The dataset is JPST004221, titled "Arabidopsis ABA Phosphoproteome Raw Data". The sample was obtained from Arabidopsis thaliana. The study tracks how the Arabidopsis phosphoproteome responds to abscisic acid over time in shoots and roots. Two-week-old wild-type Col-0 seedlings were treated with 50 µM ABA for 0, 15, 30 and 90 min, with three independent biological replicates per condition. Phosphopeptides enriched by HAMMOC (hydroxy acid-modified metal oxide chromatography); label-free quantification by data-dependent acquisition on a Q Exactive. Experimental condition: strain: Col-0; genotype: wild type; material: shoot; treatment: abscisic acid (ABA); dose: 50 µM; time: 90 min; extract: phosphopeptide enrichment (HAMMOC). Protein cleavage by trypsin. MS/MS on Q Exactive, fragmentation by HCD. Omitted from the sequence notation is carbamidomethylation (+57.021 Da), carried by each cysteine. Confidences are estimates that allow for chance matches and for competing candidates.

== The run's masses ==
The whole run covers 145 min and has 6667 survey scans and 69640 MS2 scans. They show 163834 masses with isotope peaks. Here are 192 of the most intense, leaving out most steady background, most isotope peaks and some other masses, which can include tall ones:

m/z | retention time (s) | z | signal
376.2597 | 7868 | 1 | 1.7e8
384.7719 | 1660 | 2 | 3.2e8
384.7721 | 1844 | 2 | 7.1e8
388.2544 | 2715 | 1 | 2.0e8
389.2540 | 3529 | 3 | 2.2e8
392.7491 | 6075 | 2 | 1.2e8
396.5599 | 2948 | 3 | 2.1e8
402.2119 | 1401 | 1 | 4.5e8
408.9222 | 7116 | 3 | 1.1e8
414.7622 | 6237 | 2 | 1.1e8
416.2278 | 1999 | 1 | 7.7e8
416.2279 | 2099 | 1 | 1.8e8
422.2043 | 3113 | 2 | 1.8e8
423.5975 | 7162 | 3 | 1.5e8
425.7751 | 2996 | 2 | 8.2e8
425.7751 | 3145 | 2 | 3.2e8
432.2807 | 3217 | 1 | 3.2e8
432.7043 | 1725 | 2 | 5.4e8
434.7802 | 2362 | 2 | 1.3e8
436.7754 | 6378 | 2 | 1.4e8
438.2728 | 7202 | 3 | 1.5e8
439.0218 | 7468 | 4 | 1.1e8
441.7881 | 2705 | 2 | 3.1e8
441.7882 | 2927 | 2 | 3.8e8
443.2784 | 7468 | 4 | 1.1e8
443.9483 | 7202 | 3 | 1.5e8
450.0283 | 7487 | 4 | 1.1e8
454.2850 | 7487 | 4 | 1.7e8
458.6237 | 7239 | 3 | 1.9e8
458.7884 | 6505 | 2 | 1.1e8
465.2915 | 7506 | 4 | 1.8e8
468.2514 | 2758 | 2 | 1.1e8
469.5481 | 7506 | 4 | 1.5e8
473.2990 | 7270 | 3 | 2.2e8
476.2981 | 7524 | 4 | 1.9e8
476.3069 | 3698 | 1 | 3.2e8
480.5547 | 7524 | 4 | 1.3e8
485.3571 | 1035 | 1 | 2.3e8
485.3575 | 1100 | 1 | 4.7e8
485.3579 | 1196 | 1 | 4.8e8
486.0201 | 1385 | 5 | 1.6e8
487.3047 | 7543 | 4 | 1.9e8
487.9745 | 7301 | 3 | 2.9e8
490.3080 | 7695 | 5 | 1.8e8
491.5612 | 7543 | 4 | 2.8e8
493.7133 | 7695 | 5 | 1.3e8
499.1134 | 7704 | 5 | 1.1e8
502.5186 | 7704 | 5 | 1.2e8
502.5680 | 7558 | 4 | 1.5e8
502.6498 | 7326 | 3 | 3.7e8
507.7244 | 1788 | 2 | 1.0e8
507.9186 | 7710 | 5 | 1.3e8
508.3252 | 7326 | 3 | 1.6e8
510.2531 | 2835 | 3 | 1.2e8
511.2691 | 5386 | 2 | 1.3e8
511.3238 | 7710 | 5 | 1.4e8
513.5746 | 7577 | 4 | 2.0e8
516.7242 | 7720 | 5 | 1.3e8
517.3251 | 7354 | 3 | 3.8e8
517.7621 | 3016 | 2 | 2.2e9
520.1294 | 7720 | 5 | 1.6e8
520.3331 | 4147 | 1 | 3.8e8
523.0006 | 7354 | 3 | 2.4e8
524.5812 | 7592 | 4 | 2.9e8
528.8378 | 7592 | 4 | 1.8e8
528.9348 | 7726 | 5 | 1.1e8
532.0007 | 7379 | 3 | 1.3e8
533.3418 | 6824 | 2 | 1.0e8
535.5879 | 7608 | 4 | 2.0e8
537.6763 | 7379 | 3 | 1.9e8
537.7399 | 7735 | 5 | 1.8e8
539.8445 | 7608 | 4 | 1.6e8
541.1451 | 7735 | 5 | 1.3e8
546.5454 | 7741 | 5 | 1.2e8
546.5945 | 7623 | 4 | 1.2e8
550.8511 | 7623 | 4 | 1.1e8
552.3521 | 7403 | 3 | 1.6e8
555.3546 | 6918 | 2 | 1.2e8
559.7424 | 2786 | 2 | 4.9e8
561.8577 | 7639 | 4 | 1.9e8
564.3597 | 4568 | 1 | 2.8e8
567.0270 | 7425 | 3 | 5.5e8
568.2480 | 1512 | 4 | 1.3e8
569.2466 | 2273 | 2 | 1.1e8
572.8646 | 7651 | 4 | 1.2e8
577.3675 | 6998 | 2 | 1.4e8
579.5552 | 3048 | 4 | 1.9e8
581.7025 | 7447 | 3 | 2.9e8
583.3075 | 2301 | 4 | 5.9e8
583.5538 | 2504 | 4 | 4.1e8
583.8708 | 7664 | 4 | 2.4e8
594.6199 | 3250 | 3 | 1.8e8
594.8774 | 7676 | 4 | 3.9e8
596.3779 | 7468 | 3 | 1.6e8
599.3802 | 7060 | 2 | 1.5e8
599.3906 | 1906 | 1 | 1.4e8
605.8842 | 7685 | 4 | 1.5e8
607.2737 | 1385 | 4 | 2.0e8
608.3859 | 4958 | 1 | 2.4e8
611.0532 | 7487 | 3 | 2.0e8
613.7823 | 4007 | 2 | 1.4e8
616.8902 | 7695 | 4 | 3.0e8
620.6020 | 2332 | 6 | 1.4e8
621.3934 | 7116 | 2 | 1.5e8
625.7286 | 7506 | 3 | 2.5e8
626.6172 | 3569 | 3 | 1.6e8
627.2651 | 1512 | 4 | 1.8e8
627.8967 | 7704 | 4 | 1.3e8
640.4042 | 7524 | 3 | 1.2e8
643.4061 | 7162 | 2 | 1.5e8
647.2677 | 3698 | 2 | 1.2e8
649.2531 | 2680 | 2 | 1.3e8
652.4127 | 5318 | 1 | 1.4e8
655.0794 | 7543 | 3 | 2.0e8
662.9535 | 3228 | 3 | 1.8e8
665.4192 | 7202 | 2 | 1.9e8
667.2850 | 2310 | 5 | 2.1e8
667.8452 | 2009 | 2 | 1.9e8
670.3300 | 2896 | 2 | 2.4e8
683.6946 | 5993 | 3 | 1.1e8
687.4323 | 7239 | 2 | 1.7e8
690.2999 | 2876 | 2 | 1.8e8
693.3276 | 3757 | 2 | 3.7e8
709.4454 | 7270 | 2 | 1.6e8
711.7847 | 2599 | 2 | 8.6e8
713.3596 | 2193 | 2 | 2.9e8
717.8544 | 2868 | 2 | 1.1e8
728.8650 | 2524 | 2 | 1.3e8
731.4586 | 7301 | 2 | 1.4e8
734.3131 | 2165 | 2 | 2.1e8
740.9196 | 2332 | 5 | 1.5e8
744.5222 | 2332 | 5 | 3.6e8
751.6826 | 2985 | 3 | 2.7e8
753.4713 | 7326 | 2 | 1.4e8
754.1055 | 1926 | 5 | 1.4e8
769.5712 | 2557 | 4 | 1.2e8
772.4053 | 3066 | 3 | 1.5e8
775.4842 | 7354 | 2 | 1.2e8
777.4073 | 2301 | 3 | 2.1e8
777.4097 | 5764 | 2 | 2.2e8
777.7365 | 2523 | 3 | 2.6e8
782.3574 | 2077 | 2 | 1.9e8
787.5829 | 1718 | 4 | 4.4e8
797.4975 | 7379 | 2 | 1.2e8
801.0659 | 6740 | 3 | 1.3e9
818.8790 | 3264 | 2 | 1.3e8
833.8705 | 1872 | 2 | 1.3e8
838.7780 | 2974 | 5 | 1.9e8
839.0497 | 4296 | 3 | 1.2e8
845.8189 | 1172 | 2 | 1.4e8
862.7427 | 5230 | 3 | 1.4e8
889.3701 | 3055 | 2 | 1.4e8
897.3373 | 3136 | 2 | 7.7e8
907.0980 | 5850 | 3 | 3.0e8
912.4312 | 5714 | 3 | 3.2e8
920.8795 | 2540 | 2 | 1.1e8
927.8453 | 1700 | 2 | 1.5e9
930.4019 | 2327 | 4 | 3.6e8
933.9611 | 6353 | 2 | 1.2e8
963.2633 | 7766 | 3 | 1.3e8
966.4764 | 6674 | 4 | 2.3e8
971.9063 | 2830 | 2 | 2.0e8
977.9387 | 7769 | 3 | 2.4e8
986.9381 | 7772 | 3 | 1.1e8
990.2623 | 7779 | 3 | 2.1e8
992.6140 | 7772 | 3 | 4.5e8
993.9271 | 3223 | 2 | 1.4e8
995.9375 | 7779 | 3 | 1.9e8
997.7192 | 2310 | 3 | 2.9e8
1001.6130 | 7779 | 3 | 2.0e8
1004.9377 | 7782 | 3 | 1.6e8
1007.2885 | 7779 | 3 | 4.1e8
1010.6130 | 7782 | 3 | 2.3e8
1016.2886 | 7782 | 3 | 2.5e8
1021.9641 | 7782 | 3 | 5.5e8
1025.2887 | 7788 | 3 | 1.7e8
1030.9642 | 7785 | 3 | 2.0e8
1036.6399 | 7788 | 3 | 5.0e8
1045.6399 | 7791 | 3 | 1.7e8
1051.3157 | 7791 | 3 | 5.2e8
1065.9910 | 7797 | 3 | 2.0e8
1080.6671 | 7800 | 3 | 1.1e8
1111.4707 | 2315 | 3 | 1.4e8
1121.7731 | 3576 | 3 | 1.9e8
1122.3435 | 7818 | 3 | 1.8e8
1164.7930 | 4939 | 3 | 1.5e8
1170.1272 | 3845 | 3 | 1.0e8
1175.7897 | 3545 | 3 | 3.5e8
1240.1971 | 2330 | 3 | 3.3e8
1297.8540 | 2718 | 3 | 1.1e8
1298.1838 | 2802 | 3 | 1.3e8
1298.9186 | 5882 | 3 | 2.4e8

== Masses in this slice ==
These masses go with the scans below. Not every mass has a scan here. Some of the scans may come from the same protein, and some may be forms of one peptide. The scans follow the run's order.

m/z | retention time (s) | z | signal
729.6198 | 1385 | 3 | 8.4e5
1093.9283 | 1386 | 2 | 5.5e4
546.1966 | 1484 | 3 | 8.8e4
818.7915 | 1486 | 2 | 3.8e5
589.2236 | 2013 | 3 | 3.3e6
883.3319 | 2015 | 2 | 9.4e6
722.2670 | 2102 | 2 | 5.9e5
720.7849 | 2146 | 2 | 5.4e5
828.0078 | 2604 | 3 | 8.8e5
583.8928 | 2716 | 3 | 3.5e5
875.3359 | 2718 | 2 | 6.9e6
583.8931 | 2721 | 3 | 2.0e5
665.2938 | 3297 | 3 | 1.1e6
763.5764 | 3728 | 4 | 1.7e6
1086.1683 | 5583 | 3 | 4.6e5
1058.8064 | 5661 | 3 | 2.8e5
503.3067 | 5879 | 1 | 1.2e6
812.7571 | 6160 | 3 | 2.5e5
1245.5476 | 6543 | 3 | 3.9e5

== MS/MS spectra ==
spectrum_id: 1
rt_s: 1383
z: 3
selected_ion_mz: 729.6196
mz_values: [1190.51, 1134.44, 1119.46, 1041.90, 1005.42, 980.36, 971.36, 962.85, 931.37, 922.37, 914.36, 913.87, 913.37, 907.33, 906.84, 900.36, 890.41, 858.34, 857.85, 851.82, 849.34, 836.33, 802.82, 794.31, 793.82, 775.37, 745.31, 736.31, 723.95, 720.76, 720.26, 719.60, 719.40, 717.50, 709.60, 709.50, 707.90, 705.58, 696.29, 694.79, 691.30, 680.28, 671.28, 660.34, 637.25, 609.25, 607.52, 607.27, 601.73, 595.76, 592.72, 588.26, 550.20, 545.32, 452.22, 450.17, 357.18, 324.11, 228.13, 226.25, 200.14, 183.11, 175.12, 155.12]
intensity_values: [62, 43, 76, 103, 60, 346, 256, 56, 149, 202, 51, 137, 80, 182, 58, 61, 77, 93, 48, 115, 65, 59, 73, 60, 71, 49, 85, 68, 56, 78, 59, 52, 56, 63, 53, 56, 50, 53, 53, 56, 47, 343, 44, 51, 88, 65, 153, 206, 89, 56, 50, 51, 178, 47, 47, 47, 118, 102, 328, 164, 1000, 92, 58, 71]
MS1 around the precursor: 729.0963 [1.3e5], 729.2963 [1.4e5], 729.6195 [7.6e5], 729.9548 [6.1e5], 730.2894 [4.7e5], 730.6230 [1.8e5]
Possible sequences:
  NIEQDTS[+79.9663]EANDDDDQNKR | 90%
  NIEQDT[+79.9663]SEANDDDDQNKR | 5%
Localization is not certain.
Protein: Putative E3 ubiquitin-protein ligase RING1b (RING1B, Q0WX00)
Marked peaks, taking the likeliest candidate:
m/z 175.12: y1+
m/z 200.14: a2+
m/z 228.13: b2+
m/z 357.18: b3+
m/z 545.32: y4+
m/z 595.76: y10++
m/z 660.34: y5+
m/z 694.79: y12-H3PO4++
m/z 745.31: y13-H3PO4++
m/z 775.37: y6+
m/z 794.31: y13++
m/z 802.82: y14-H3PO4++
m/z 851.82: y14++
m/z 890.41: y7+
m/z 906.84: y15-H2O++
m/z 907.33: y15-NH3++
m/z 931.37: y16-H3PO4++
m/z 971.36: y16-H2O++
m/z 980.36: y16++
m/z 1005.42: y8+
m/z 1119.46: y9+
m/z 1190.51: y10+

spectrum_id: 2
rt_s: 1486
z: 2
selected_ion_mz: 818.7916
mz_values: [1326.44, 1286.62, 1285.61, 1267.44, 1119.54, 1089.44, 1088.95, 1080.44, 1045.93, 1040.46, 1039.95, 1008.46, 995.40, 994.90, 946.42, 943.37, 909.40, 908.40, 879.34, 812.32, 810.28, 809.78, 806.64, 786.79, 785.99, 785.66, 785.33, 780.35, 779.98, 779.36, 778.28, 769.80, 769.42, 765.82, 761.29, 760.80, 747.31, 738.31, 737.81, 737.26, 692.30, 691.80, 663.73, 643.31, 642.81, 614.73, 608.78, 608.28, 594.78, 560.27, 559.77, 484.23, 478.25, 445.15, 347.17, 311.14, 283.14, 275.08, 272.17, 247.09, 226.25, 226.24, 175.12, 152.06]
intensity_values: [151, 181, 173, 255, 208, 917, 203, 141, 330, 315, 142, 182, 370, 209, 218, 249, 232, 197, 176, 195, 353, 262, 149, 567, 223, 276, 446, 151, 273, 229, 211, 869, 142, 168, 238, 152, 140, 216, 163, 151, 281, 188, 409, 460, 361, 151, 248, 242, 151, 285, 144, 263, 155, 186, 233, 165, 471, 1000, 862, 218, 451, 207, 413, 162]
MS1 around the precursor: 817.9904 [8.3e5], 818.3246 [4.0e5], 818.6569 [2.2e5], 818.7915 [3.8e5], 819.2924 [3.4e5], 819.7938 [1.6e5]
Possible sequences:
  YFNGDM[+15.9949]DSDHS[+79.9663]PR | 95%
Protein: Protein PHYTOCHROME KINASE SUBSTRATE 2 (PKS2, Q9M9T4)
Marked peaks:
m/z 175.12: y1+
m/z 272.17: y2+
m/z 283.14: a2+
m/z 311.14: b2+
m/z 478.25: y4-H3PO4+
m/z 614.73: y11-H3PO4++
m/z 663.73: y11++
m/z 737.26: y12++
m/z 769.80: precursor-H3PO4++
m/z 778.28: y6+
m/z 786.79: precursor-CH4SO++
m/z 809.78: precursor-H2O++
m/z 810.28: precursor-NH3++
m/z 1267.44: b11-H3PO4+
m/z 1326.44: y11+

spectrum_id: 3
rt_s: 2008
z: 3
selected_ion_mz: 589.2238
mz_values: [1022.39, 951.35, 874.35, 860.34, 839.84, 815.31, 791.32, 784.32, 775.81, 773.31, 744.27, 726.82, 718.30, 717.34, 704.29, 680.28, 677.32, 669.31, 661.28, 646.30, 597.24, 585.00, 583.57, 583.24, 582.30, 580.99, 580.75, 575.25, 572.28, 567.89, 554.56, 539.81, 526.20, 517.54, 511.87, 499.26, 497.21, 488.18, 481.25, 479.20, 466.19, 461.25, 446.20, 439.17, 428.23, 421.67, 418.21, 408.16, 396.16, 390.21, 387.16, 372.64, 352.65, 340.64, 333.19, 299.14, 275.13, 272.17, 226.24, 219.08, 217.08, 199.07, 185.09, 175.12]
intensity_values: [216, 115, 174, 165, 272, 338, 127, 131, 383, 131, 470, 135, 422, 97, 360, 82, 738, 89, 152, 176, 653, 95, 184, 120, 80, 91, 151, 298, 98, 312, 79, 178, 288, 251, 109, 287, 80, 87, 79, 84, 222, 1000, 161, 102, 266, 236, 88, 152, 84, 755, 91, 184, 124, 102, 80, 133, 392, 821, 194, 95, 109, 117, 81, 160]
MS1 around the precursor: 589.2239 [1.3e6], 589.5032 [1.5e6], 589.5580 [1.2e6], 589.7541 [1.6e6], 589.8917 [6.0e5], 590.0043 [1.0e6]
Possible sequences:
  PSNFEESCAM[+15.9949]ASS[+79.9663]PR | 98%
Protein: Auxin efflux carrier component 7 (PIN7, Q940Y5)
Marked peaks:
m/z 175.12: y1+
m/z 185.09: b2+
m/z 199.07: internal-ES-H2O
m/z 217.08: internal-ES
m/z 219.08: internal-AM[+15.9949]
m/z 272.17: y2+
m/z 299.14: b3+
m/z 340.64: y6-CH4SO++
m/z 372.64: y6++
m/z 408.16: y7++
m/z 418.21: a4+
m/z 428.23: y4-H3PO4+
m/z 439.17: y3+
m/z 446.20: b4+
m/z 488.18: y8++
m/z 499.26: y5-H3PO4+
m/z 526.20: y4+
m/z 567.89: precursor-CH4SO+++
m/z 575.25: b5+
m/z 597.24: y5+
m/z 646.30: y6-H3PO4+
m/z 680.28: y6-CH4SO+
m/z 704.29: b6+
m/z 717.34: y7-H3PO4+
m/z 744.27: y6+
m/z 773.31: b7-H2O+
m/z 791.32: b7+
m/z 815.31: y7+
m/z 951.35: b8+
m/z 1022.39: b9+

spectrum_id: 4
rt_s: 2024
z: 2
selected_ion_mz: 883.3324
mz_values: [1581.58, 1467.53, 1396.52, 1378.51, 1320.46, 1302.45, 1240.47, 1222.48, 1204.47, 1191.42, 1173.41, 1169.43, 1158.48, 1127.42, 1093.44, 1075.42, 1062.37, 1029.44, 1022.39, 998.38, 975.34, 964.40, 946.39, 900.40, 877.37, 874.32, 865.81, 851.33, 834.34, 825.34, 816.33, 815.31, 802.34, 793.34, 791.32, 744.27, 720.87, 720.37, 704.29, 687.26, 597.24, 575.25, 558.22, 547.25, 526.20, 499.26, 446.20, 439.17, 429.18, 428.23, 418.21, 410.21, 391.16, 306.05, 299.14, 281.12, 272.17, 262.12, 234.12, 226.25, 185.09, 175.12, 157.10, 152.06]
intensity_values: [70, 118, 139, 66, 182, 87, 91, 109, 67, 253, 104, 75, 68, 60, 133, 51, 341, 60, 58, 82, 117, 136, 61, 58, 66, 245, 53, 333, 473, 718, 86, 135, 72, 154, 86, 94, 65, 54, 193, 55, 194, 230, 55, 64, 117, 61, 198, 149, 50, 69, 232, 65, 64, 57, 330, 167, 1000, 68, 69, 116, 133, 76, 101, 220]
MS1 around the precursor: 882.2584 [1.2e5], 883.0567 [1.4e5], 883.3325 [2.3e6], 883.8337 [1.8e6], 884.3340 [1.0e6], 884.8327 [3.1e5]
The same neutral mass as scan 3, in a different charge state and at about the same time. Recurring here: that scan's b9+, y1+, y2+, y3+, y4+, y5+, y6+ and y7+.
Possible sequences:
  PSNFEESCAM[+15.9949]ASS[+79.9663]PR | 98%
Protein: Auxin efflux carrier component 7 (PIN7, Q940Y5)
Marked peaks:
m/z 157.10: a2+
m/z 175.12: y1+
m/z 185.09: b2+
m/z 234.12: internal-NF-CO
m/z 262.12: internal-NF
m/z 272.17: y2+
m/z 281.12: b3-H2O+
m/z 299.14: b3+
m/z 391.16: internal-NFE
m/z 418.21: a4+
m/z 428.23: y4-H3PO4+
m/z 429.18: b4-NH3+
m/z 439.17: y3+
m/z 446.20: b4+
m/z 499.26: y5-H3PO4+
m/z 526.20: y4+
m/z 547.25: a5+
m/z 558.22: b5-NH3+
m/z 575.25: b5+
m/z 597.24: y5+
m/z 687.26: b6-NH3+
m/z 704.29: b6+
m/z 744.27: y6+
m/z 791.32: b7+
m/z 815.31: y7+
m/z 834.34: precursor-H3PO4++
m/z 851.33: precursor-CH4SO++
m/z 874.32: precursor-H2O++
m/z 877.37: y8-H3PO4+
m/z 964.40: y9-H3PO4+
m/z 975.34: y8+
m/z 998.38: y9-CH4SO+
m/z 1022.39: b9+
m/z 1062.37: y9+
m/z 1093.44: y10-H3PO4+
m/z 1127.42: y10-CH4SO+
m/z 1169.43: b10+
m/z 1173.41: y10-H2O+
m/z 1191.42: y10+
m/z 1222.48: y11-H3PO4+
m/z 1240.47: b11+
m/z 1302.45: y11-H2O+
m/z 1320.46: y11+
m/z 1396.52: b13-H3PO4+
m/z 1467.53: y12+
m/z 1581.58: y13+

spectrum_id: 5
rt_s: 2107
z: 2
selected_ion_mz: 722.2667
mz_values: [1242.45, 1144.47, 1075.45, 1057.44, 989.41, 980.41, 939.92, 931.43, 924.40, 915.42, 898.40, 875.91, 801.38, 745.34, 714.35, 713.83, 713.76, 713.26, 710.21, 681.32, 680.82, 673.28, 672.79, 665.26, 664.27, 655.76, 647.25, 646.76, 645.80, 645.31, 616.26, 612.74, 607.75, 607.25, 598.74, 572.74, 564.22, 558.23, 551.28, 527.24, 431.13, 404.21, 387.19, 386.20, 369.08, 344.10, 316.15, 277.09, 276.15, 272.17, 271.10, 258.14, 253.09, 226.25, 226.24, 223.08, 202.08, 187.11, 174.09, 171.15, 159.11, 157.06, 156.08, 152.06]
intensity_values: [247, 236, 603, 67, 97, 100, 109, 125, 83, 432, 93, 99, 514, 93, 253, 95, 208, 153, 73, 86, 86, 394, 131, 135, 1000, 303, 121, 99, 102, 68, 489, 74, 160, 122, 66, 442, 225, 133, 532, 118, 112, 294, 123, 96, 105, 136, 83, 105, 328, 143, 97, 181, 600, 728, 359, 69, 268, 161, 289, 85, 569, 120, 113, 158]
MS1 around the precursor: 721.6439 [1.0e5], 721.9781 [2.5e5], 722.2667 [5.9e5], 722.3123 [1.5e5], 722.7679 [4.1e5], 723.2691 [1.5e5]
Possible sequences:
  NSS[+79.9663]CNSYFQEK | 99%
Protein: Protein PHYTOCHROME KINASE SUBSTRATE 2 (PKS2, Q9M9T4)
Marked peaks:
m/z 174.09: a2+
m/z 202.08: b2+
m/z 258.14: y2-H2O+
m/z 271.10: b3-H3PO4+
m/z 276.15: y2+
m/z 369.08: b3+
m/z 386.20: y3-H2O+
m/z 387.19: y3-NH3+
m/z 404.21: y3+
m/z 431.13: b4-H3PO4+
m/z 551.28: y4+
m/z 572.74: y9-H3PO4++
m/z 616.26: y10-H3PO4++
m/z 673.28: precursor-H3PO4++
m/z 713.26: precursor-H2O++
m/z 713.76: precursor-NH3++
m/z 714.35: y5+
m/z 801.38: y6+
m/z 898.40: y7-NH3+
m/z 915.42: y7+
m/z 1057.44: y8-H2O+
m/z 1075.45: y8+
m/z 1144.47: y9-H3PO4+
m/z 1242.45: y9+

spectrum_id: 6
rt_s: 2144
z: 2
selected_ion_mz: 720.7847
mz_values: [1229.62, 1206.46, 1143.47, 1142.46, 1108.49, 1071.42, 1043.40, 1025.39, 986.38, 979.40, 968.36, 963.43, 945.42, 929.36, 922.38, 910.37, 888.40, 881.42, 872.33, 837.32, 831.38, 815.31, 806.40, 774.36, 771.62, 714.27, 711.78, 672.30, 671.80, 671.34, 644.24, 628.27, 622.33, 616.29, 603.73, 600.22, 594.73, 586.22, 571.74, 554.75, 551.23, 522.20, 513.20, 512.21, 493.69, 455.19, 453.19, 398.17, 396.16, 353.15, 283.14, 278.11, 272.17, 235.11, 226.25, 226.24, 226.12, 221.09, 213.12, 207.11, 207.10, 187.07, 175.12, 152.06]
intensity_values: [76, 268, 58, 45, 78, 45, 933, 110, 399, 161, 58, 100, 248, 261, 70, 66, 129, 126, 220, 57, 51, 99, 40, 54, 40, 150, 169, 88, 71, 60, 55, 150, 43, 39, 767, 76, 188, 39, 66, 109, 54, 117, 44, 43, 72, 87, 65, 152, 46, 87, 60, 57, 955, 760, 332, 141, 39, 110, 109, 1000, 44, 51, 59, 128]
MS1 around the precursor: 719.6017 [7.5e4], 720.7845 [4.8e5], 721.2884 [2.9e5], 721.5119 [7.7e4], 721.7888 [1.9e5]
Possible sequences:
  SFYGGGGTNM[+15.9949]T[+79.9663]PR | 99%
Protein: Auxin efflux carrier component 7 (PIN7, Q940Y5)
Marked peaks:
m/z 175.12: y1+
m/z 207.11: a2+
m/z 221.09: internal-YG
m/z 235.11: b2+
m/z 272.17: y2+
m/z 278.11: internal-YGG
m/z 398.17: b3+
m/z 453.19: y3+
m/z 455.19: b4+
m/z 493.69: y9++
m/z 512.21: b5+
m/z 513.20: y10-H2O++
m/z 522.20: y10++
m/z 551.23: b6-H2O+
m/z 554.75: y11-H3PO4++
m/z 571.74: y11-CH4SO++
m/z 594.73: y11-H2O++
m/z 600.22: y4+
m/z 603.73: y11++
m/z 616.29: y5-H3PO4+
m/z 671.80: precursor-H3PO4++
m/z 672.30: precursor-H3PO4++ iso1
m/z 711.78: precursor-H2O++
m/z 714.27: y5+
m/z 774.36: y7-H3PO4+
m/z 815.31: y6+
m/z 831.38: y8-H3PO4+
m/z 872.33: y7+
m/z 888.40: y9-H3PO4+
m/z 922.38: y9-CH4SO+
m/z 929.36: y8+
m/z 945.42: y10-H3PO4+
m/z 968.36: y9-H2O+
m/z 979.40: y10-CH4SO+
m/z 986.38: y9+
m/z 1025.39: y10-H2O+
m/z 1043.40: y10+
m/z 1071.42: b11-H3PO4+
m/z 1108.49: y11-H3PO4+
m/z 1142.46: y11-CH4SO+
m/z 1206.46: y11+

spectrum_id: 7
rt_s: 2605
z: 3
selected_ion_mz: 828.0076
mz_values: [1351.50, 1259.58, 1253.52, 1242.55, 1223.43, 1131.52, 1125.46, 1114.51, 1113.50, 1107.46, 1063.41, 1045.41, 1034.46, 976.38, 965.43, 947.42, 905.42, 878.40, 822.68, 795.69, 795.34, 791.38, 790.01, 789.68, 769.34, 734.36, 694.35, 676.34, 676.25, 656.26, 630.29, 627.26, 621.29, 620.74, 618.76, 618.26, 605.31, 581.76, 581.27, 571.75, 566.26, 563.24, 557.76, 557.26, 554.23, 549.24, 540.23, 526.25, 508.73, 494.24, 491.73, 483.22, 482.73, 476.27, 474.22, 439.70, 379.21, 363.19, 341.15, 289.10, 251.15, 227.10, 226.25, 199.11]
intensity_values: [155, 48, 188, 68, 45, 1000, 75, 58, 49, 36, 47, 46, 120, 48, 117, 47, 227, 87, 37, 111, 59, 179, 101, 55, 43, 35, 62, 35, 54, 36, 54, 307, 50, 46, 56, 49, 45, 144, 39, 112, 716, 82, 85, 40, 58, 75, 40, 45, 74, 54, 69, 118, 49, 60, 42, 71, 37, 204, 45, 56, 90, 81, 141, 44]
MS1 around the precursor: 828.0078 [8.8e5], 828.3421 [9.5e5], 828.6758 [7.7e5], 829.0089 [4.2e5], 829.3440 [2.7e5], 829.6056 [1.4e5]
Possible sequences:
  IHQDSLS[+79.9663]DSCQPENGEEISEK | 98%
Protein: Condensin-1 complex subunit CAP-D2 (CAP-D2, A0A1I9LM04)
Marked peaks:
m/z 199.11: internal-PE-CO
m/z 227.10: internal-PE
m/z 251.15: b2+
m/z 289.10: internal-CQ
m/z 341.15: internal-PEN
m/z 363.19: y3+
m/z 379.21: b3+
m/z 439.70: b8-H3PO4++
m/z 476.27: y4+
m/z 483.22: b9-H3PO4++
m/z 494.24: b4+
m/z 508.73: y9-H2O++
m/z 557.26: y10-H2O++
m/z 563.24: b10-H3PO4++
m/z 566.26: y10++
m/z 581.27: b5+
m/z 605.31: y5+
m/z 621.29: y11-H2O++
m/z 627.26: b11-H3PO4++
m/z 630.29: y11++
m/z 656.26: internal-PENGEE
m/z 676.25: b11++
m/z 676.34: b6-H2O+
m/z 694.35: b6+
m/z 734.36: y6+
m/z 791.38: y7+
m/z 795.34: precursor-H3PO4+++
m/z 795.69: precursor-H3PO4+++ iso1
m/z 878.40: b8-H3PO4+
m/z 905.42: y8+
m/z 965.43: b9-H3PO4+
m/z 976.38: b8+
m/z 1034.46: y9+
m/z 1045.41: b9-H2O+
m/z 1063.41: b9+
m/z 1113.50: y10-H2O+
m/z 1114.51: y10-H2O+ iso1
m/z 1125.46: b10-H3PO4+
m/z 1131.52: y10+
m/z 1223.43: b10+
m/z 1242.55: y11-NH3+
m/z 1253.52: b11-H3PO4+
m/z 1259.58: y11+
m/z 1351.50: b11+

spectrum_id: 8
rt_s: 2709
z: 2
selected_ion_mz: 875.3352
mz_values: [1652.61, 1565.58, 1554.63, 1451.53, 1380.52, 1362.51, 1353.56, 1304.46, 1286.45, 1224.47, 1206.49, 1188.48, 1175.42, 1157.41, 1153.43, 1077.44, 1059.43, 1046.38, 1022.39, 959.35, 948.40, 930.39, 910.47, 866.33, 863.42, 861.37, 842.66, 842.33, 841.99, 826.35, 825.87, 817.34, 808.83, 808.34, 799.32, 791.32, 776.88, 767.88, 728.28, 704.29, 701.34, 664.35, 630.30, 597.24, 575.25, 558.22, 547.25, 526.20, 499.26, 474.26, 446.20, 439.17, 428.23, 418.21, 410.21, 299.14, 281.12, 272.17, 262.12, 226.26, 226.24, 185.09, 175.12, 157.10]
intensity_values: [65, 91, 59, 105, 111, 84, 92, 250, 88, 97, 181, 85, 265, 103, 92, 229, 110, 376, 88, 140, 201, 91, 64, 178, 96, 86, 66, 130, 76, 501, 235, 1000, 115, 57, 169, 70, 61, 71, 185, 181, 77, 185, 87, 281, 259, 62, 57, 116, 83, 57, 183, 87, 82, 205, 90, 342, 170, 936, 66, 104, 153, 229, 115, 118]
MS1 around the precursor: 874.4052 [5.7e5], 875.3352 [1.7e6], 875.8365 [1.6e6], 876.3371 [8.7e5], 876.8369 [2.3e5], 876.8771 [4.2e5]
Relative to scan 3, this peptide measures about 15.99 Da lighter. Shared peaks include scan 3's b6+, b7+, b9+, y1+, y2+, y3+, y4+ and y5+. Moved by the same mass: scan 3's y6+ to 728.28, y7+ to 799.32.
Possible sequences:
  PSNFEESCAMASS[+79.9663]PR | 98%
Protein: Auxin efflux carrier component 7 (PIN7, Q940Y5)
Marked peaks:
m/z 157.10: a2+
m/z 175.12: y1+
m/z 185.09: b2+
m/z 262.12: internal-NF
m/z 272.17: y2+
m/z 281.12: b3-H2O+
m/z 299.14: b3+
m/z 418.21: a4+
m/z 428.23: y4-H3PO4+
m/z 439.17: y3+
m/z 446.20: b4+
m/z 499.26: y5-H3PO4+
m/z 526.20: y4+
m/z 547.25: a5+
m/z 558.22: b5-NH3+
m/z 575.25: b5+
m/z 597.24: y5+
m/z 630.30: y6-H3PO4+
m/z 701.34: y7-H3PO4+
m/z 704.29: b6+
m/z 728.28: y6+
m/z 791.32: b7+
m/z 799.32: y7+
m/z 826.35: precursor-H3PO4++
m/z 861.37: y8-H3PO4+
m/z 866.33: precursor-H2O++
m/z 948.40: y9-H3PO4+
m/z 959.35: y8+
m/z 1022.39: b9+
m/z 1046.38: y9+
m/z 1077.44: y10-H3PO4+
m/z 1153.43: b10+
m/z 1157.41: y10-H2O+
m/z 1175.42: y10+
m/z 1206.49: y11-H3PO4+
m/z 1224.47: b11+
m/z 1286.45: y11-H2O+
m/z 1304.46: y11+
m/z 1353.56: y12-H3PO4+
m/z 1380.52: b13-H3PO4+
m/z 1451.53: y12+
m/z 1554.63: y14-H3PO4+
m/z 1565.58: y13+
m/z 1652.61: y14+

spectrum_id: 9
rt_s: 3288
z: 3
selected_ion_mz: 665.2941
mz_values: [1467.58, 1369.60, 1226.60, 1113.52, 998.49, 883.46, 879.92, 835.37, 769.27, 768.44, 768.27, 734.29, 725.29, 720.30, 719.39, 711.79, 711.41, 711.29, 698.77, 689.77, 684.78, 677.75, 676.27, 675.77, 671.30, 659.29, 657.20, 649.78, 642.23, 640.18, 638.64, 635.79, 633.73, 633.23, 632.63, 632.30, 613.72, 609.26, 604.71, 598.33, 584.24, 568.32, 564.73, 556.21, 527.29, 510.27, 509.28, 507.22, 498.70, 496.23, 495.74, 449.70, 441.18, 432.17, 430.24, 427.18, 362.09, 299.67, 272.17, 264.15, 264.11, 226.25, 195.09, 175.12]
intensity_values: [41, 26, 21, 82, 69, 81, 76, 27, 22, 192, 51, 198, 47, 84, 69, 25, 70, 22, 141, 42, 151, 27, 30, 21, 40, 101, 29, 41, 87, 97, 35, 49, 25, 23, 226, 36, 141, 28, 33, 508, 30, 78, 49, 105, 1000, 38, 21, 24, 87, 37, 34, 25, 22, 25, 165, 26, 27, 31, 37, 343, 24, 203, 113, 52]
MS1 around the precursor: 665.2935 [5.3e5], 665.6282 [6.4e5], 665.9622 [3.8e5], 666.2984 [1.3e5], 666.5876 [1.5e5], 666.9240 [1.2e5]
Possible sequences:
  HGS[+79.9663]YDKLDDDGLAPPGTR | 99%
Protein: DNA-directed RNA polymerase II subunit 2 (NRPB2, P38420)
Marked peaks:
m/z 175.12: y1+
m/z 195.09: b2+
m/z 264.11: b3-H3PO4+
m/z 264.15: y5++
m/z 299.67: y6++
m/z 362.09: b3+
m/z 427.18: b4-H3PO4+
m/z 430.24: y4+
m/z 432.17: b7-H2O++
m/z 441.18: b7++
m/z 449.70: b8-H3PO4++
m/z 498.70: b8++
m/z 507.22: b9-H3PO4++
m/z 509.28: y5-H2O+
m/z 510.27: y5-NH3+
m/z 527.29: y5+
m/z 556.21: b9++
m/z 564.73: b10-H3PO4++
m/z 598.33: y6+
m/z 604.71: b10-H2O++
m/z 613.72: b10++
m/z 632.63: precursor-H3PO4+++
m/z 633.23: b11-H2O++
m/z 633.73: b11-H2O++ iso1
m/z 640.18: b5+
m/z 642.23: b11++
m/z 649.78: b12-H3PO4++
m/z 659.29: precursor-H2O+++
m/z 689.77: b12-H2O++
m/z 698.77: b12++
m/z 711.41: y7+
m/z 725.29: b13-H2O++
m/z 734.29: b13++
m/z 768.27: b6+
m/z 768.44: y8+
m/z 879.92: y17-H3PO4++
m/z 883.46: y9+
m/z 998.49: y10+
m/z 1113.52: y11+
m/z 1226.60: y12+
m/z 1369.60: b13-H3PO4+
m/z 1467.58: b13+

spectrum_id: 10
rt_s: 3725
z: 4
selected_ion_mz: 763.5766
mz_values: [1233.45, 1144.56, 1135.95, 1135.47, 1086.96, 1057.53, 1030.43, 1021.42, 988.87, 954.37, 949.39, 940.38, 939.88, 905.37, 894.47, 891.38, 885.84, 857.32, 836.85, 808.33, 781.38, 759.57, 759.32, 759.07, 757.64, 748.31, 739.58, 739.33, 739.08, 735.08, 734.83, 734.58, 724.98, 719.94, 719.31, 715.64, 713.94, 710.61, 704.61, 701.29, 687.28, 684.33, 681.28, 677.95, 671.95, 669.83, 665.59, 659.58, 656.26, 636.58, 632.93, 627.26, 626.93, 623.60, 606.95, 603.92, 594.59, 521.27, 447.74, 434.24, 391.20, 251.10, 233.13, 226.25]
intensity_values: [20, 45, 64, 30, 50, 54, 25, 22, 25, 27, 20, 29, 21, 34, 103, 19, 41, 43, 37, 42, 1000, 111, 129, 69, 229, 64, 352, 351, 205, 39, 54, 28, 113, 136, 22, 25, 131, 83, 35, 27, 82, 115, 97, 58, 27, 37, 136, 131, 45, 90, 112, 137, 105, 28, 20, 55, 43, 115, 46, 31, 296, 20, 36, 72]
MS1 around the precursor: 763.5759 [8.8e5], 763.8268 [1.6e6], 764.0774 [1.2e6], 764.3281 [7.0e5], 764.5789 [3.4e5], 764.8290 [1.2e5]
Possible sequences:
  TNS[+79.9663]DREFTSDHEVDGHSYLPYSSATR | 35%
  TNSDREFTS[+79.9663]DHEVDGHSYLPYSSATR | 20%
  T[+79.9663]NSDREFTSDHEVDGHSYLPYSSATR | 20%
  TNSDREFT[+79.9663]SDHEVDGHSYLPYSSATR | 10%
Localization is not certain.
Protein: Uncharacterized protein (AXX17_At5g15450, A0A178UCG8)
Marked peaks, taking the likeliest candidate:
m/z 251.10: internal-SY
m/z 391.20: y7++
m/z 434.24: y4+
m/z 447.74: y8++
m/z 521.27: y5+
m/z 606.95: y16+++
m/z 636.58: b16+++
m/z 665.59: b17+++
m/z 669.83: y12++
m/z 684.33: y6+
m/z 701.29: b12-H3PO4++
m/z 719.94: b18+++
m/z 739.08: precursor-H3PO4++++
m/z 739.33: precursor-H3PO4++++ iso1
m/z 739.58: precursor-H3PO4++++ iso2
m/z 757.64: b19+++
m/z 759.07: precursor-H2O++++
m/z 759.32: precursor-NH3++++
m/z 759.57: precursor-NH3++++ iso1
m/z 781.38: y7+
m/z 808.33: b14-H3PO4++
m/z 836.85: b15-H3PO4++
m/z 857.32: b14++
m/z 885.84: b15++
m/z 894.47: y8+
m/z 905.37: b16-H3PO4++
m/z 954.37: b16++
m/z 988.87: b17-H2O++
m/z 1030.43: b18-H3PO4++
m/z 1057.53: y9+
m/z 1086.96: b19-H3PO4++
m/z 1135.47: b10-H3PO4+
m/z 1135.95: b19++
m/z 1144.56: y10+
m/z 1233.45: b10+

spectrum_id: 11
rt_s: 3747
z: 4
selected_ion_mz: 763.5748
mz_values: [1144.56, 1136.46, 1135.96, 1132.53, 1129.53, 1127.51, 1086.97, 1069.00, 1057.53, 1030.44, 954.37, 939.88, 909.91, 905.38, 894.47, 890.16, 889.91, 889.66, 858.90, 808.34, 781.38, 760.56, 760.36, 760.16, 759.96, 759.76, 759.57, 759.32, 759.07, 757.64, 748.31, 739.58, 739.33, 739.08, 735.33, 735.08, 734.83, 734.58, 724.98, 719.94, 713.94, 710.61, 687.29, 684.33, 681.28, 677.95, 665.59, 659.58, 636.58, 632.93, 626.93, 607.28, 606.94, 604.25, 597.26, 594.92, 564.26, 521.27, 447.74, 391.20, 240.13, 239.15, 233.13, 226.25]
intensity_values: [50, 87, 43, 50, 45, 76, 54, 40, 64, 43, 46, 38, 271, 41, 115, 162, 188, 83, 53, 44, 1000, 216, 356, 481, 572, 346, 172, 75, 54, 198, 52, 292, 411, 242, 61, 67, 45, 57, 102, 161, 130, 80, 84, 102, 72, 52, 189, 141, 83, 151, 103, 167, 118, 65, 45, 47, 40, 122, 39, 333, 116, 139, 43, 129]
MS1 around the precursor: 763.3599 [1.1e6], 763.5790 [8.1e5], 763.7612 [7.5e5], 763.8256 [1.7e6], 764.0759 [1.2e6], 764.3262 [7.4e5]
Possible sequences:
  T[+79.9663]NSDREFTSDHEVDGHSYLPYSSATR | 40%
  TNS[+79.9663]DREFTSDHEVDGHSYLPYSSATR | 30%
  TNSDREFTS[+79.9663]DHEVDGHSYLPYSSATR | 10%
  TNSDREFT[+79.9663]SDHEVDGHSYLPYSSATR | 5%
Localization is not certain.
Protein: Uncharacterized protein (AXX17_At5g15450, A0A178UCG8)
Marked peaks, taking the likeliest candidate:
m/z 391.20: y7++
m/z 447.74: y8++
m/z 521.27: y5+
m/z 607.28: internal-PYSSAT
m/z 636.58: b16+++
m/z 665.59: b17+++
m/z 684.33: y6+
m/z 719.94: b18+++
m/z 739.08: precursor-H3PO4++++
m/z 739.33: precursor-H3PO4++++ iso1
m/z 739.58: precursor-H3PO4++++ iso2
m/z 757.64: b19+++
m/z 759.07: precursor-H2O++++
m/z 759.32: precursor-NH3++++
m/z 759.57: precursor-NH3++++ iso1
m/z 781.38: y7+
m/z 808.34: b14-H3PO4++
m/z 894.47: y8+
m/z 905.38: b16-H3PO4++
m/z 954.37: b16++
m/z 1057.53: y9+
m/z 1086.97: b19-H3PO4++
m/z 1135.96: b19++
m/z 1136.46: b19++ iso1
m/z 1144.56: y10+

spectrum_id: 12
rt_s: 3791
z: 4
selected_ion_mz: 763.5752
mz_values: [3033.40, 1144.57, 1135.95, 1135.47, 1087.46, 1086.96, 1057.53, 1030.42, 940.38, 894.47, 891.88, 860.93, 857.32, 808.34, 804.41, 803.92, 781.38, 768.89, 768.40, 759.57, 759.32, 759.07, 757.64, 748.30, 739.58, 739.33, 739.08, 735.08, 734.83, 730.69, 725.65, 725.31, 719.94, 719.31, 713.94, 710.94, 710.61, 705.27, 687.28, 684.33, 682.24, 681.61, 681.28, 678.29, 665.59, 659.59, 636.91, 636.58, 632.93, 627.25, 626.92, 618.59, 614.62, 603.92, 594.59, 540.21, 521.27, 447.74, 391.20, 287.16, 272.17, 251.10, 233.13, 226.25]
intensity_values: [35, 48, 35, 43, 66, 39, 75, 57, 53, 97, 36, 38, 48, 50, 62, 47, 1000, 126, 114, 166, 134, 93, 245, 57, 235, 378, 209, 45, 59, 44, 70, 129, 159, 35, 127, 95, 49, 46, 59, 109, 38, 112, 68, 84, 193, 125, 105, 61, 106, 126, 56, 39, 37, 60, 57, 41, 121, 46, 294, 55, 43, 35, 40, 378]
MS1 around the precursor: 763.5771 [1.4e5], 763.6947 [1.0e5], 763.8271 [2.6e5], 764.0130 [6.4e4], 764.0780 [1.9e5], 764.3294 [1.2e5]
Possible sequences:
  T[+79.9663]NSDREFTSDHEVDGHSYLPYSSATR | 45%
  TNS[+79.9663]DREFTSDHEVDGHSYLPYSSATR | 20%
  TNSDREFTS[+79.9663]DHEVDGHSYLPYSSATR | 15%
  TNSDREFT[+79.9663]SDHEVDGHSYLPYSSATR | 5%
Localization is not certain.
Protein: Uncharacterized protein (AXX17_At5g15450, A0A178UCG8)
Marked peaks, taking the likeliest candidate:
m/z 251.10: internal-SY
m/z 391.20: y7++
m/z 447.74: y8++
m/z 521.27: y5+
m/z 636.58: b16+++
m/z 636.91: b16+++ iso1
m/z 665.59: b17+++
m/z 684.33: y6+
m/z 719.94: b18+++
m/z 739.08: precursor-H3PO4++++
m/z 739.33: precursor-H3PO4++++ iso1
m/z 739.58: precursor-H3PO4++++ iso2
m/z 757.64: b19+++
m/z 759.07: precursor-H2O++++
m/z 759.32: precursor-NH3++++
m/z 759.57: precursor-NH3++++ iso1
m/z 781.38: y7+
m/z 808.34: b14-H3PO4++
m/z 857.32: b14++
m/z 894.47: y8+
m/z 1030.42: b18-H3PO4++
m/z 1057.53: y9+
m/z 1086.96: b19-H3PO4++
m/z 1087.46: b19-H3PO4++ iso1
m/z 1135.47: b10-H3PO4+
m/z 1135.95: b19++
m/z 1144.57: y10+

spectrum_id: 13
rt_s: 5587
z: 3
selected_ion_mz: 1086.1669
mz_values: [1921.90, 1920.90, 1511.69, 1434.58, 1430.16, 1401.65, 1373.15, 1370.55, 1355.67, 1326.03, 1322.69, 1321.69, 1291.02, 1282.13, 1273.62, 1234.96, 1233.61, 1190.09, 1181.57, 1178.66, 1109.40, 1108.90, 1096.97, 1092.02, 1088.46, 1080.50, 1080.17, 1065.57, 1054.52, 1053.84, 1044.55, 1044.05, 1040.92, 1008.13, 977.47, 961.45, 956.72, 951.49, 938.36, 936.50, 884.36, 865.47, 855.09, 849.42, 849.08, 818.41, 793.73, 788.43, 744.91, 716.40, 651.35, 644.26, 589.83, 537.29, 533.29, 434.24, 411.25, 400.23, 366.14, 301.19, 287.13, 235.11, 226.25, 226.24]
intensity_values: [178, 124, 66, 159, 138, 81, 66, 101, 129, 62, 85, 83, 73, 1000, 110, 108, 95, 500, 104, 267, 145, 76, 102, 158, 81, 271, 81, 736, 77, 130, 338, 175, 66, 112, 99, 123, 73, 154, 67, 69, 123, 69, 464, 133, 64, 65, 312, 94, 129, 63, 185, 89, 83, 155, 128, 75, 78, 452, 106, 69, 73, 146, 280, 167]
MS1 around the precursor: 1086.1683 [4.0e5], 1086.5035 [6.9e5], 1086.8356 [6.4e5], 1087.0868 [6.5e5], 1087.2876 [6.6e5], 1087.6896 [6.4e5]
Compared with scan 6, the neutral mass is about 1815.92 Da heavier. The peaks in common include that scan's b2+. Shifted by that mass, divided by the ion's charge: that scan's y9++ to 1401.65 (y26++ here), y10++ to 1430.16 (y27++ here), y11++ to 1511.69 (y28++ here).
Possible sequences:
  SFYGGGGTNM[+15.9949]T[+79.9663]PRPSN[+0.9840]LTGAEIYSLNTTPR | 55%
  SFYGGGGTN[+0.9840]M[+15.9949]T[+79.9663]PRPSNLTGAEIYSLNTTPR | 25%
  something unlisted | 20%
Protein: Auxin efflux carrier component 7 (PIN7, Q940Y5), if the peptide is right
Marked peaks, taking the likeliest candidate:
m/z 235.11: b2+
m/z 788.43: y7+
m/z 951.49: y8+
m/z 1008.13: y28+++
m/z 1044.55: y19++
m/z 1080.17: precursor-H2O+++
m/z 1080.50: precursor-NH3+++
m/z 1088.46: b21-NH3++
m/z 1096.97: b21++
m/z 1321.69: y12+
m/z 1322.69: y12+ iso1
m/z 1373.15: y25++
m/z 1401.65: y26++
m/z 1430.16: y27++
m/z 1511.69: y28++

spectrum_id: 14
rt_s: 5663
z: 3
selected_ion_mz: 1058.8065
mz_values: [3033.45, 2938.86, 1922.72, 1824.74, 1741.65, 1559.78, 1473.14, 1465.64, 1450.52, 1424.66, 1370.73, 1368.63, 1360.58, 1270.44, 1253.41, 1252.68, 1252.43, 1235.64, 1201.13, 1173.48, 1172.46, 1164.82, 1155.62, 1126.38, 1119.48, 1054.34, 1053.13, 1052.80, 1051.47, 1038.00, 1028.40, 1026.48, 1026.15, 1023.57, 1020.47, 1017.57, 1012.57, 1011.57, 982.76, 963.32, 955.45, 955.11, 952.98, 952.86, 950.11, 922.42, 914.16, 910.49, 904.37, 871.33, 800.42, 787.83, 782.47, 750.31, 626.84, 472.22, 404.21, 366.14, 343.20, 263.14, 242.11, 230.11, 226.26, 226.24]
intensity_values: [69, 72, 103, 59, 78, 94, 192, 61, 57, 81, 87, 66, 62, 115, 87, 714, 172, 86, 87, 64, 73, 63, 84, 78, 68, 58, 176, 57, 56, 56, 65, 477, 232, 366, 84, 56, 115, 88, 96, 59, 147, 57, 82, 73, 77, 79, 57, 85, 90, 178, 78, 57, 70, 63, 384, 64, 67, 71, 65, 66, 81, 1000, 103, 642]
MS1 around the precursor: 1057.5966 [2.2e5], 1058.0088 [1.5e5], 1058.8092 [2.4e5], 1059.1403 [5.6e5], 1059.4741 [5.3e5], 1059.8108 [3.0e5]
Possible sequences:
  SGS[+79.9663]PNSHTDYGSPTFGSYPGSPLAHHLLPN | 55%
  SGSPNS[+79.9663]HTDYGSPTFGSYPGSPLAHHLLPN | 20%
  S[+79.9663]GSPNSHTDYGSPTFGSYPGSPLAHHLLPN | 10%
  something unlisted | 15%
Localization is not certain.
Protein: Pumilio homolog 2 (APUM2, Q9ZW06)
Marked peaks, taking the likeliest candidate:
m/z 230.11: y2+
m/z 242.11: internal-GSP
m/z 343.20: y3+
m/z 626.84: y12++
m/z 750.31: b8-H3PO4+
m/z 787.83: b16-H3PO4++
m/z 871.33: b17-H2O++
m/z 952.86: b18-H2O++
m/z 952.98: y18++
m/z 955.11: y27+++
m/z 963.32: b9+
m/z 1011.57: y9+
m/z 1026.15: precursor-H3PO4+++
m/z 1026.48: precursor-H3PO4+++ iso1
m/z 1028.40: b10-H3PO4+
m/z 1052.80: precursor-H2O+++
m/z 1053.13: precursor-NH3+++
m/z 1126.38: b10+
m/z 1155.62: y11+
m/z 1172.46: b12-H3PO4+
m/z 1235.64: y12-NH3+
m/z 1252.43: b12-H2O+
m/z 1252.68: y12+
m/z 1253.41: b12-NH3+
m/z 1270.44: b12+
m/z 1450.52: b14-H2O+
m/z 1473.14: b28++
m/z 1559.78: y15+
m/z 1741.65: b17-H2O+
m/z 1824.74: b18-H3PO4+
m/z 1922.72: b18+

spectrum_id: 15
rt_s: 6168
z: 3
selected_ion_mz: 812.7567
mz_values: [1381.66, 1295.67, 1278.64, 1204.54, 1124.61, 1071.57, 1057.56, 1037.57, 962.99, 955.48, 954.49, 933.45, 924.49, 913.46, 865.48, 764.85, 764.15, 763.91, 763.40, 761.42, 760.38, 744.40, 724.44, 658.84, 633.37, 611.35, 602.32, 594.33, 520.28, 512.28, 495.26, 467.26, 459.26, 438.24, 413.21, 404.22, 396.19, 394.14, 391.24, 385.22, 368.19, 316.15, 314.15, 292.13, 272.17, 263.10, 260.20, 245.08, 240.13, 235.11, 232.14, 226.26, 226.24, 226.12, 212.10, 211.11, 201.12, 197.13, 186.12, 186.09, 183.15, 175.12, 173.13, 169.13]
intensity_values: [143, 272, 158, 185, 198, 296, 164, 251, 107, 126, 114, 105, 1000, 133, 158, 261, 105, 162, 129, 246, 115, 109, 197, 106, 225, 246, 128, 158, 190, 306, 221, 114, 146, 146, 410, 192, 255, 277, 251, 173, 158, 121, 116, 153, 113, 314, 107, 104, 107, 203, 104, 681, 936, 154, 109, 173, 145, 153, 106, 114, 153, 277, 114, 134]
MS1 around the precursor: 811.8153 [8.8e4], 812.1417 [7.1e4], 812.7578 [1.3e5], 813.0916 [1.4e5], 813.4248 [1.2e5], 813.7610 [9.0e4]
Possible sequences:
  AGANVVVLDSSQGNSIYQLEMIK | 99%
Protein: Inosine-5'-monophosphate dehydrogenase 2 (At1g16350, Q9SA34)
Marked peaks:
m/z 173.13: internal-SI-CO
m/z 186.09: internal-AN
m/z 201.12: internal-SI
m/z 260.20: y2+
m/z 292.13: internal-YQ
m/z 314.15: b4+
m/z 316.15: internal-LDS
m/z 385.22: a5+
m/z 391.24: y3+
m/z 396.19: b5-NH3+
m/z 413.21: b5+
m/z 495.26: b6-NH3+
m/z 512.28: b6+
m/z 520.28: y4+
m/z 594.33: b7-NH3+
m/z 611.35: b7+
m/z 633.37: y5+
m/z 724.44: b8+
m/z 744.40: y6-NH3+
m/z 761.42: y6+
m/z 913.46: y16++
m/z 924.49: y7+
m/z 954.49: y17-NH3++
m/z 962.99: y17++
m/z 1037.57: y8+
m/z 1124.61: y9+
m/z 1278.64: y11-NH3+
m/z 1295.67: y11+
m/z 1381.66: b15-H2O+

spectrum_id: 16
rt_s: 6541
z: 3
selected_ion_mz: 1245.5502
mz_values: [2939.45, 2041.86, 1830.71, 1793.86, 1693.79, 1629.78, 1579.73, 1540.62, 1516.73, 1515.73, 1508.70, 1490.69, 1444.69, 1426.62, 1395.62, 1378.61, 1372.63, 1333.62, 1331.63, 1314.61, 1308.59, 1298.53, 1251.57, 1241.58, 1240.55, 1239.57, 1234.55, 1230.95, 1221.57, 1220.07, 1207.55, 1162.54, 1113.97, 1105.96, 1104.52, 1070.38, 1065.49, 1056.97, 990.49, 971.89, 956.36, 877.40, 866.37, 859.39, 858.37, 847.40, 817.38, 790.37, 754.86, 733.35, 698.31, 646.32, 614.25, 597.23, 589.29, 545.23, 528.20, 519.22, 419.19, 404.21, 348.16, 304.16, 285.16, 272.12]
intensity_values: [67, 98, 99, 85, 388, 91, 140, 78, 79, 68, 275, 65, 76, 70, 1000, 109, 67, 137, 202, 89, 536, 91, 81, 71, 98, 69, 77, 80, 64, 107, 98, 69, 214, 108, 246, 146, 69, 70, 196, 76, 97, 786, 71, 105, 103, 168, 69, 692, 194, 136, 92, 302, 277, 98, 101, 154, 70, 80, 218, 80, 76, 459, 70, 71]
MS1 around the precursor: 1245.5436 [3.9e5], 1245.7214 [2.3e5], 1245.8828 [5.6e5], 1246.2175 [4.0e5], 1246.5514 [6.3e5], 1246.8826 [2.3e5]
Possible sequences:
  NTSNQS[+79.9663]PFNGGLNESSDLVNALSGM[+15.9949]NLSGSGGLDER | 98%
Protein: Pumilio homolog 2 (APUM2, Q9ZW06)
Marked peaks:
m/z 285.16: internal-GLN
m/z 304.16: y2+
m/z 419.19: y3+
m/z 528.20: b5-NH3+
m/z 545.23: b5+
m/z 589.29: y5+
m/z 614.25: b6-H3PO4+
m/z 646.32: y6+
m/z 698.31: y14++
m/z 733.35: y7+
m/z 754.86: y15++
m/z 790.37: y8+
m/z 847.40: y17++
m/z 858.37: b8-H3PO4+
m/z 859.39: y9-H2O+
m/z 877.40: y9+
m/z 956.36: b8+
m/z 990.49: y10+
m/z 1070.38: b9+
m/z 1104.52: y11+
m/z 1162.54: y23++
m/z 1234.55: y12-NH3+
m/z 1251.57: y12+
m/z 1308.59: y13+
m/z 1331.63: y14-CH4SO+
m/z 1378.61: y14-NH3+
m/z 1395.62: y14+
m/z 1490.69: y15-H2O+
m/z 1508.70: y15+
m/z 1540.62: b14+
m/z 1579.73: y16+
m/z 1629.78: y17-CH4SO+
m/z 1693.79: y17+
m/z 2041.86: b19+

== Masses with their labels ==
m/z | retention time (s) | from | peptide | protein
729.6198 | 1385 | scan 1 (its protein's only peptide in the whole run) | NIEQDTS[+79.9663]EANDDDDQNKR (site uncertain) | RING1B (rests on one peptide)
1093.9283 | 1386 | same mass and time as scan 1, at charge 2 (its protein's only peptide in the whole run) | NIEQDTS[+79.9663]EANDDDDQNKR (site uncertain) | RING1B (rests on one peptide)
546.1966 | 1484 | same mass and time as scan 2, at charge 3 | YFNGDM[+15.9949]DSDHS[+79.9663]PR | PKS2
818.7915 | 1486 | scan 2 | YFNGDM[+15.9949]DSDHS[+79.9663]PR | PKS2
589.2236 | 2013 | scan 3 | PSNFEESCAM[+15.9949]ASS[+79.9663]PR | PIN7
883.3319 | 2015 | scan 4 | PSNFEESCAM[+15.9949]ASS[+79.9663]PR | PIN7
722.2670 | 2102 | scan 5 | NSS[+79.9663]CNSYFQEK | PKS2
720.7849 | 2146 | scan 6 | SFYGGGGTNM[+15.9949]T[+79.9663]PR | PIN7
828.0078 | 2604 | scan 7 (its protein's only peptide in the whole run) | IHQDSLS[+79.9663]DSCQPENGEEISEK | CAP-D2 (rests on one peptide)
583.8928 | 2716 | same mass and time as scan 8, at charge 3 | PSNFEESCAMASS[+79.9663]PR | PIN7
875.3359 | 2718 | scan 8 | PSNFEESCAMASS[+79.9663]PR | PIN7
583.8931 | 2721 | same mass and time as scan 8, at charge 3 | PSNFEESCAMASS[+79.9663]PR | PIN7
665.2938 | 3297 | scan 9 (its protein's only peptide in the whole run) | HGS[+79.9663]YDKLDDDGLAPPGTR | NRPB2 (rests on one peptide)
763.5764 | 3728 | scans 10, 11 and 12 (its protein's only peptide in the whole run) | T[+79.9663]NSDREFTSDHEVDGHSYLPYSSATR (site uncertain) | Uncharacterized protein (A0A178UCG8) (rests on one peptide)
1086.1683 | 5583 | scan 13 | SFYGGGGTNM[+15.9949]T[+79.9663]PRPSN[+0.9840]LTGAEIYSLNTTPR (uncertain) | PIN7, if the peptide is right
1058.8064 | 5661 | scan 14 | SGS[+79.9663]PNSHTDYGSPTFGSYPGSPLAHHLLPN (site uncertain) | APUM2
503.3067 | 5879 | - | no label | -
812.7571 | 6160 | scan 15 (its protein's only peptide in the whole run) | AGANVVVLDSSQGNSIYQLEMIK | At1g16350 (rests on one peptide)
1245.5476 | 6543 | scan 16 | NTSNQS[+79.9663]PFNGGLNESSDLVNALSGM[+15.9949]NLSGSGGLDER | APUM2

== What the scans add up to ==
- Scans 2 and 5: 2 peptides of Protein PHYTOCHROME KINASE SUBSTRATE 2 (PKS2, Q9M9T4). These scans cover residues 83-95 and 154-164 of its 442 residues.
- Scans 3, 4, 6 and 8: 2 peptides of Auxin efflux carrier component 7 (PIN7, Q940Y5). These scans cover residues 215-227 and 285-299 of its 619 residues. Scan 13 may belong here too.
- Scans 14 and 16: 2 peptides of Pumilio homolog 2 (APUM2, Q9ZW06). These scans cover residues 298-333 and 542-571 of its 972 residues.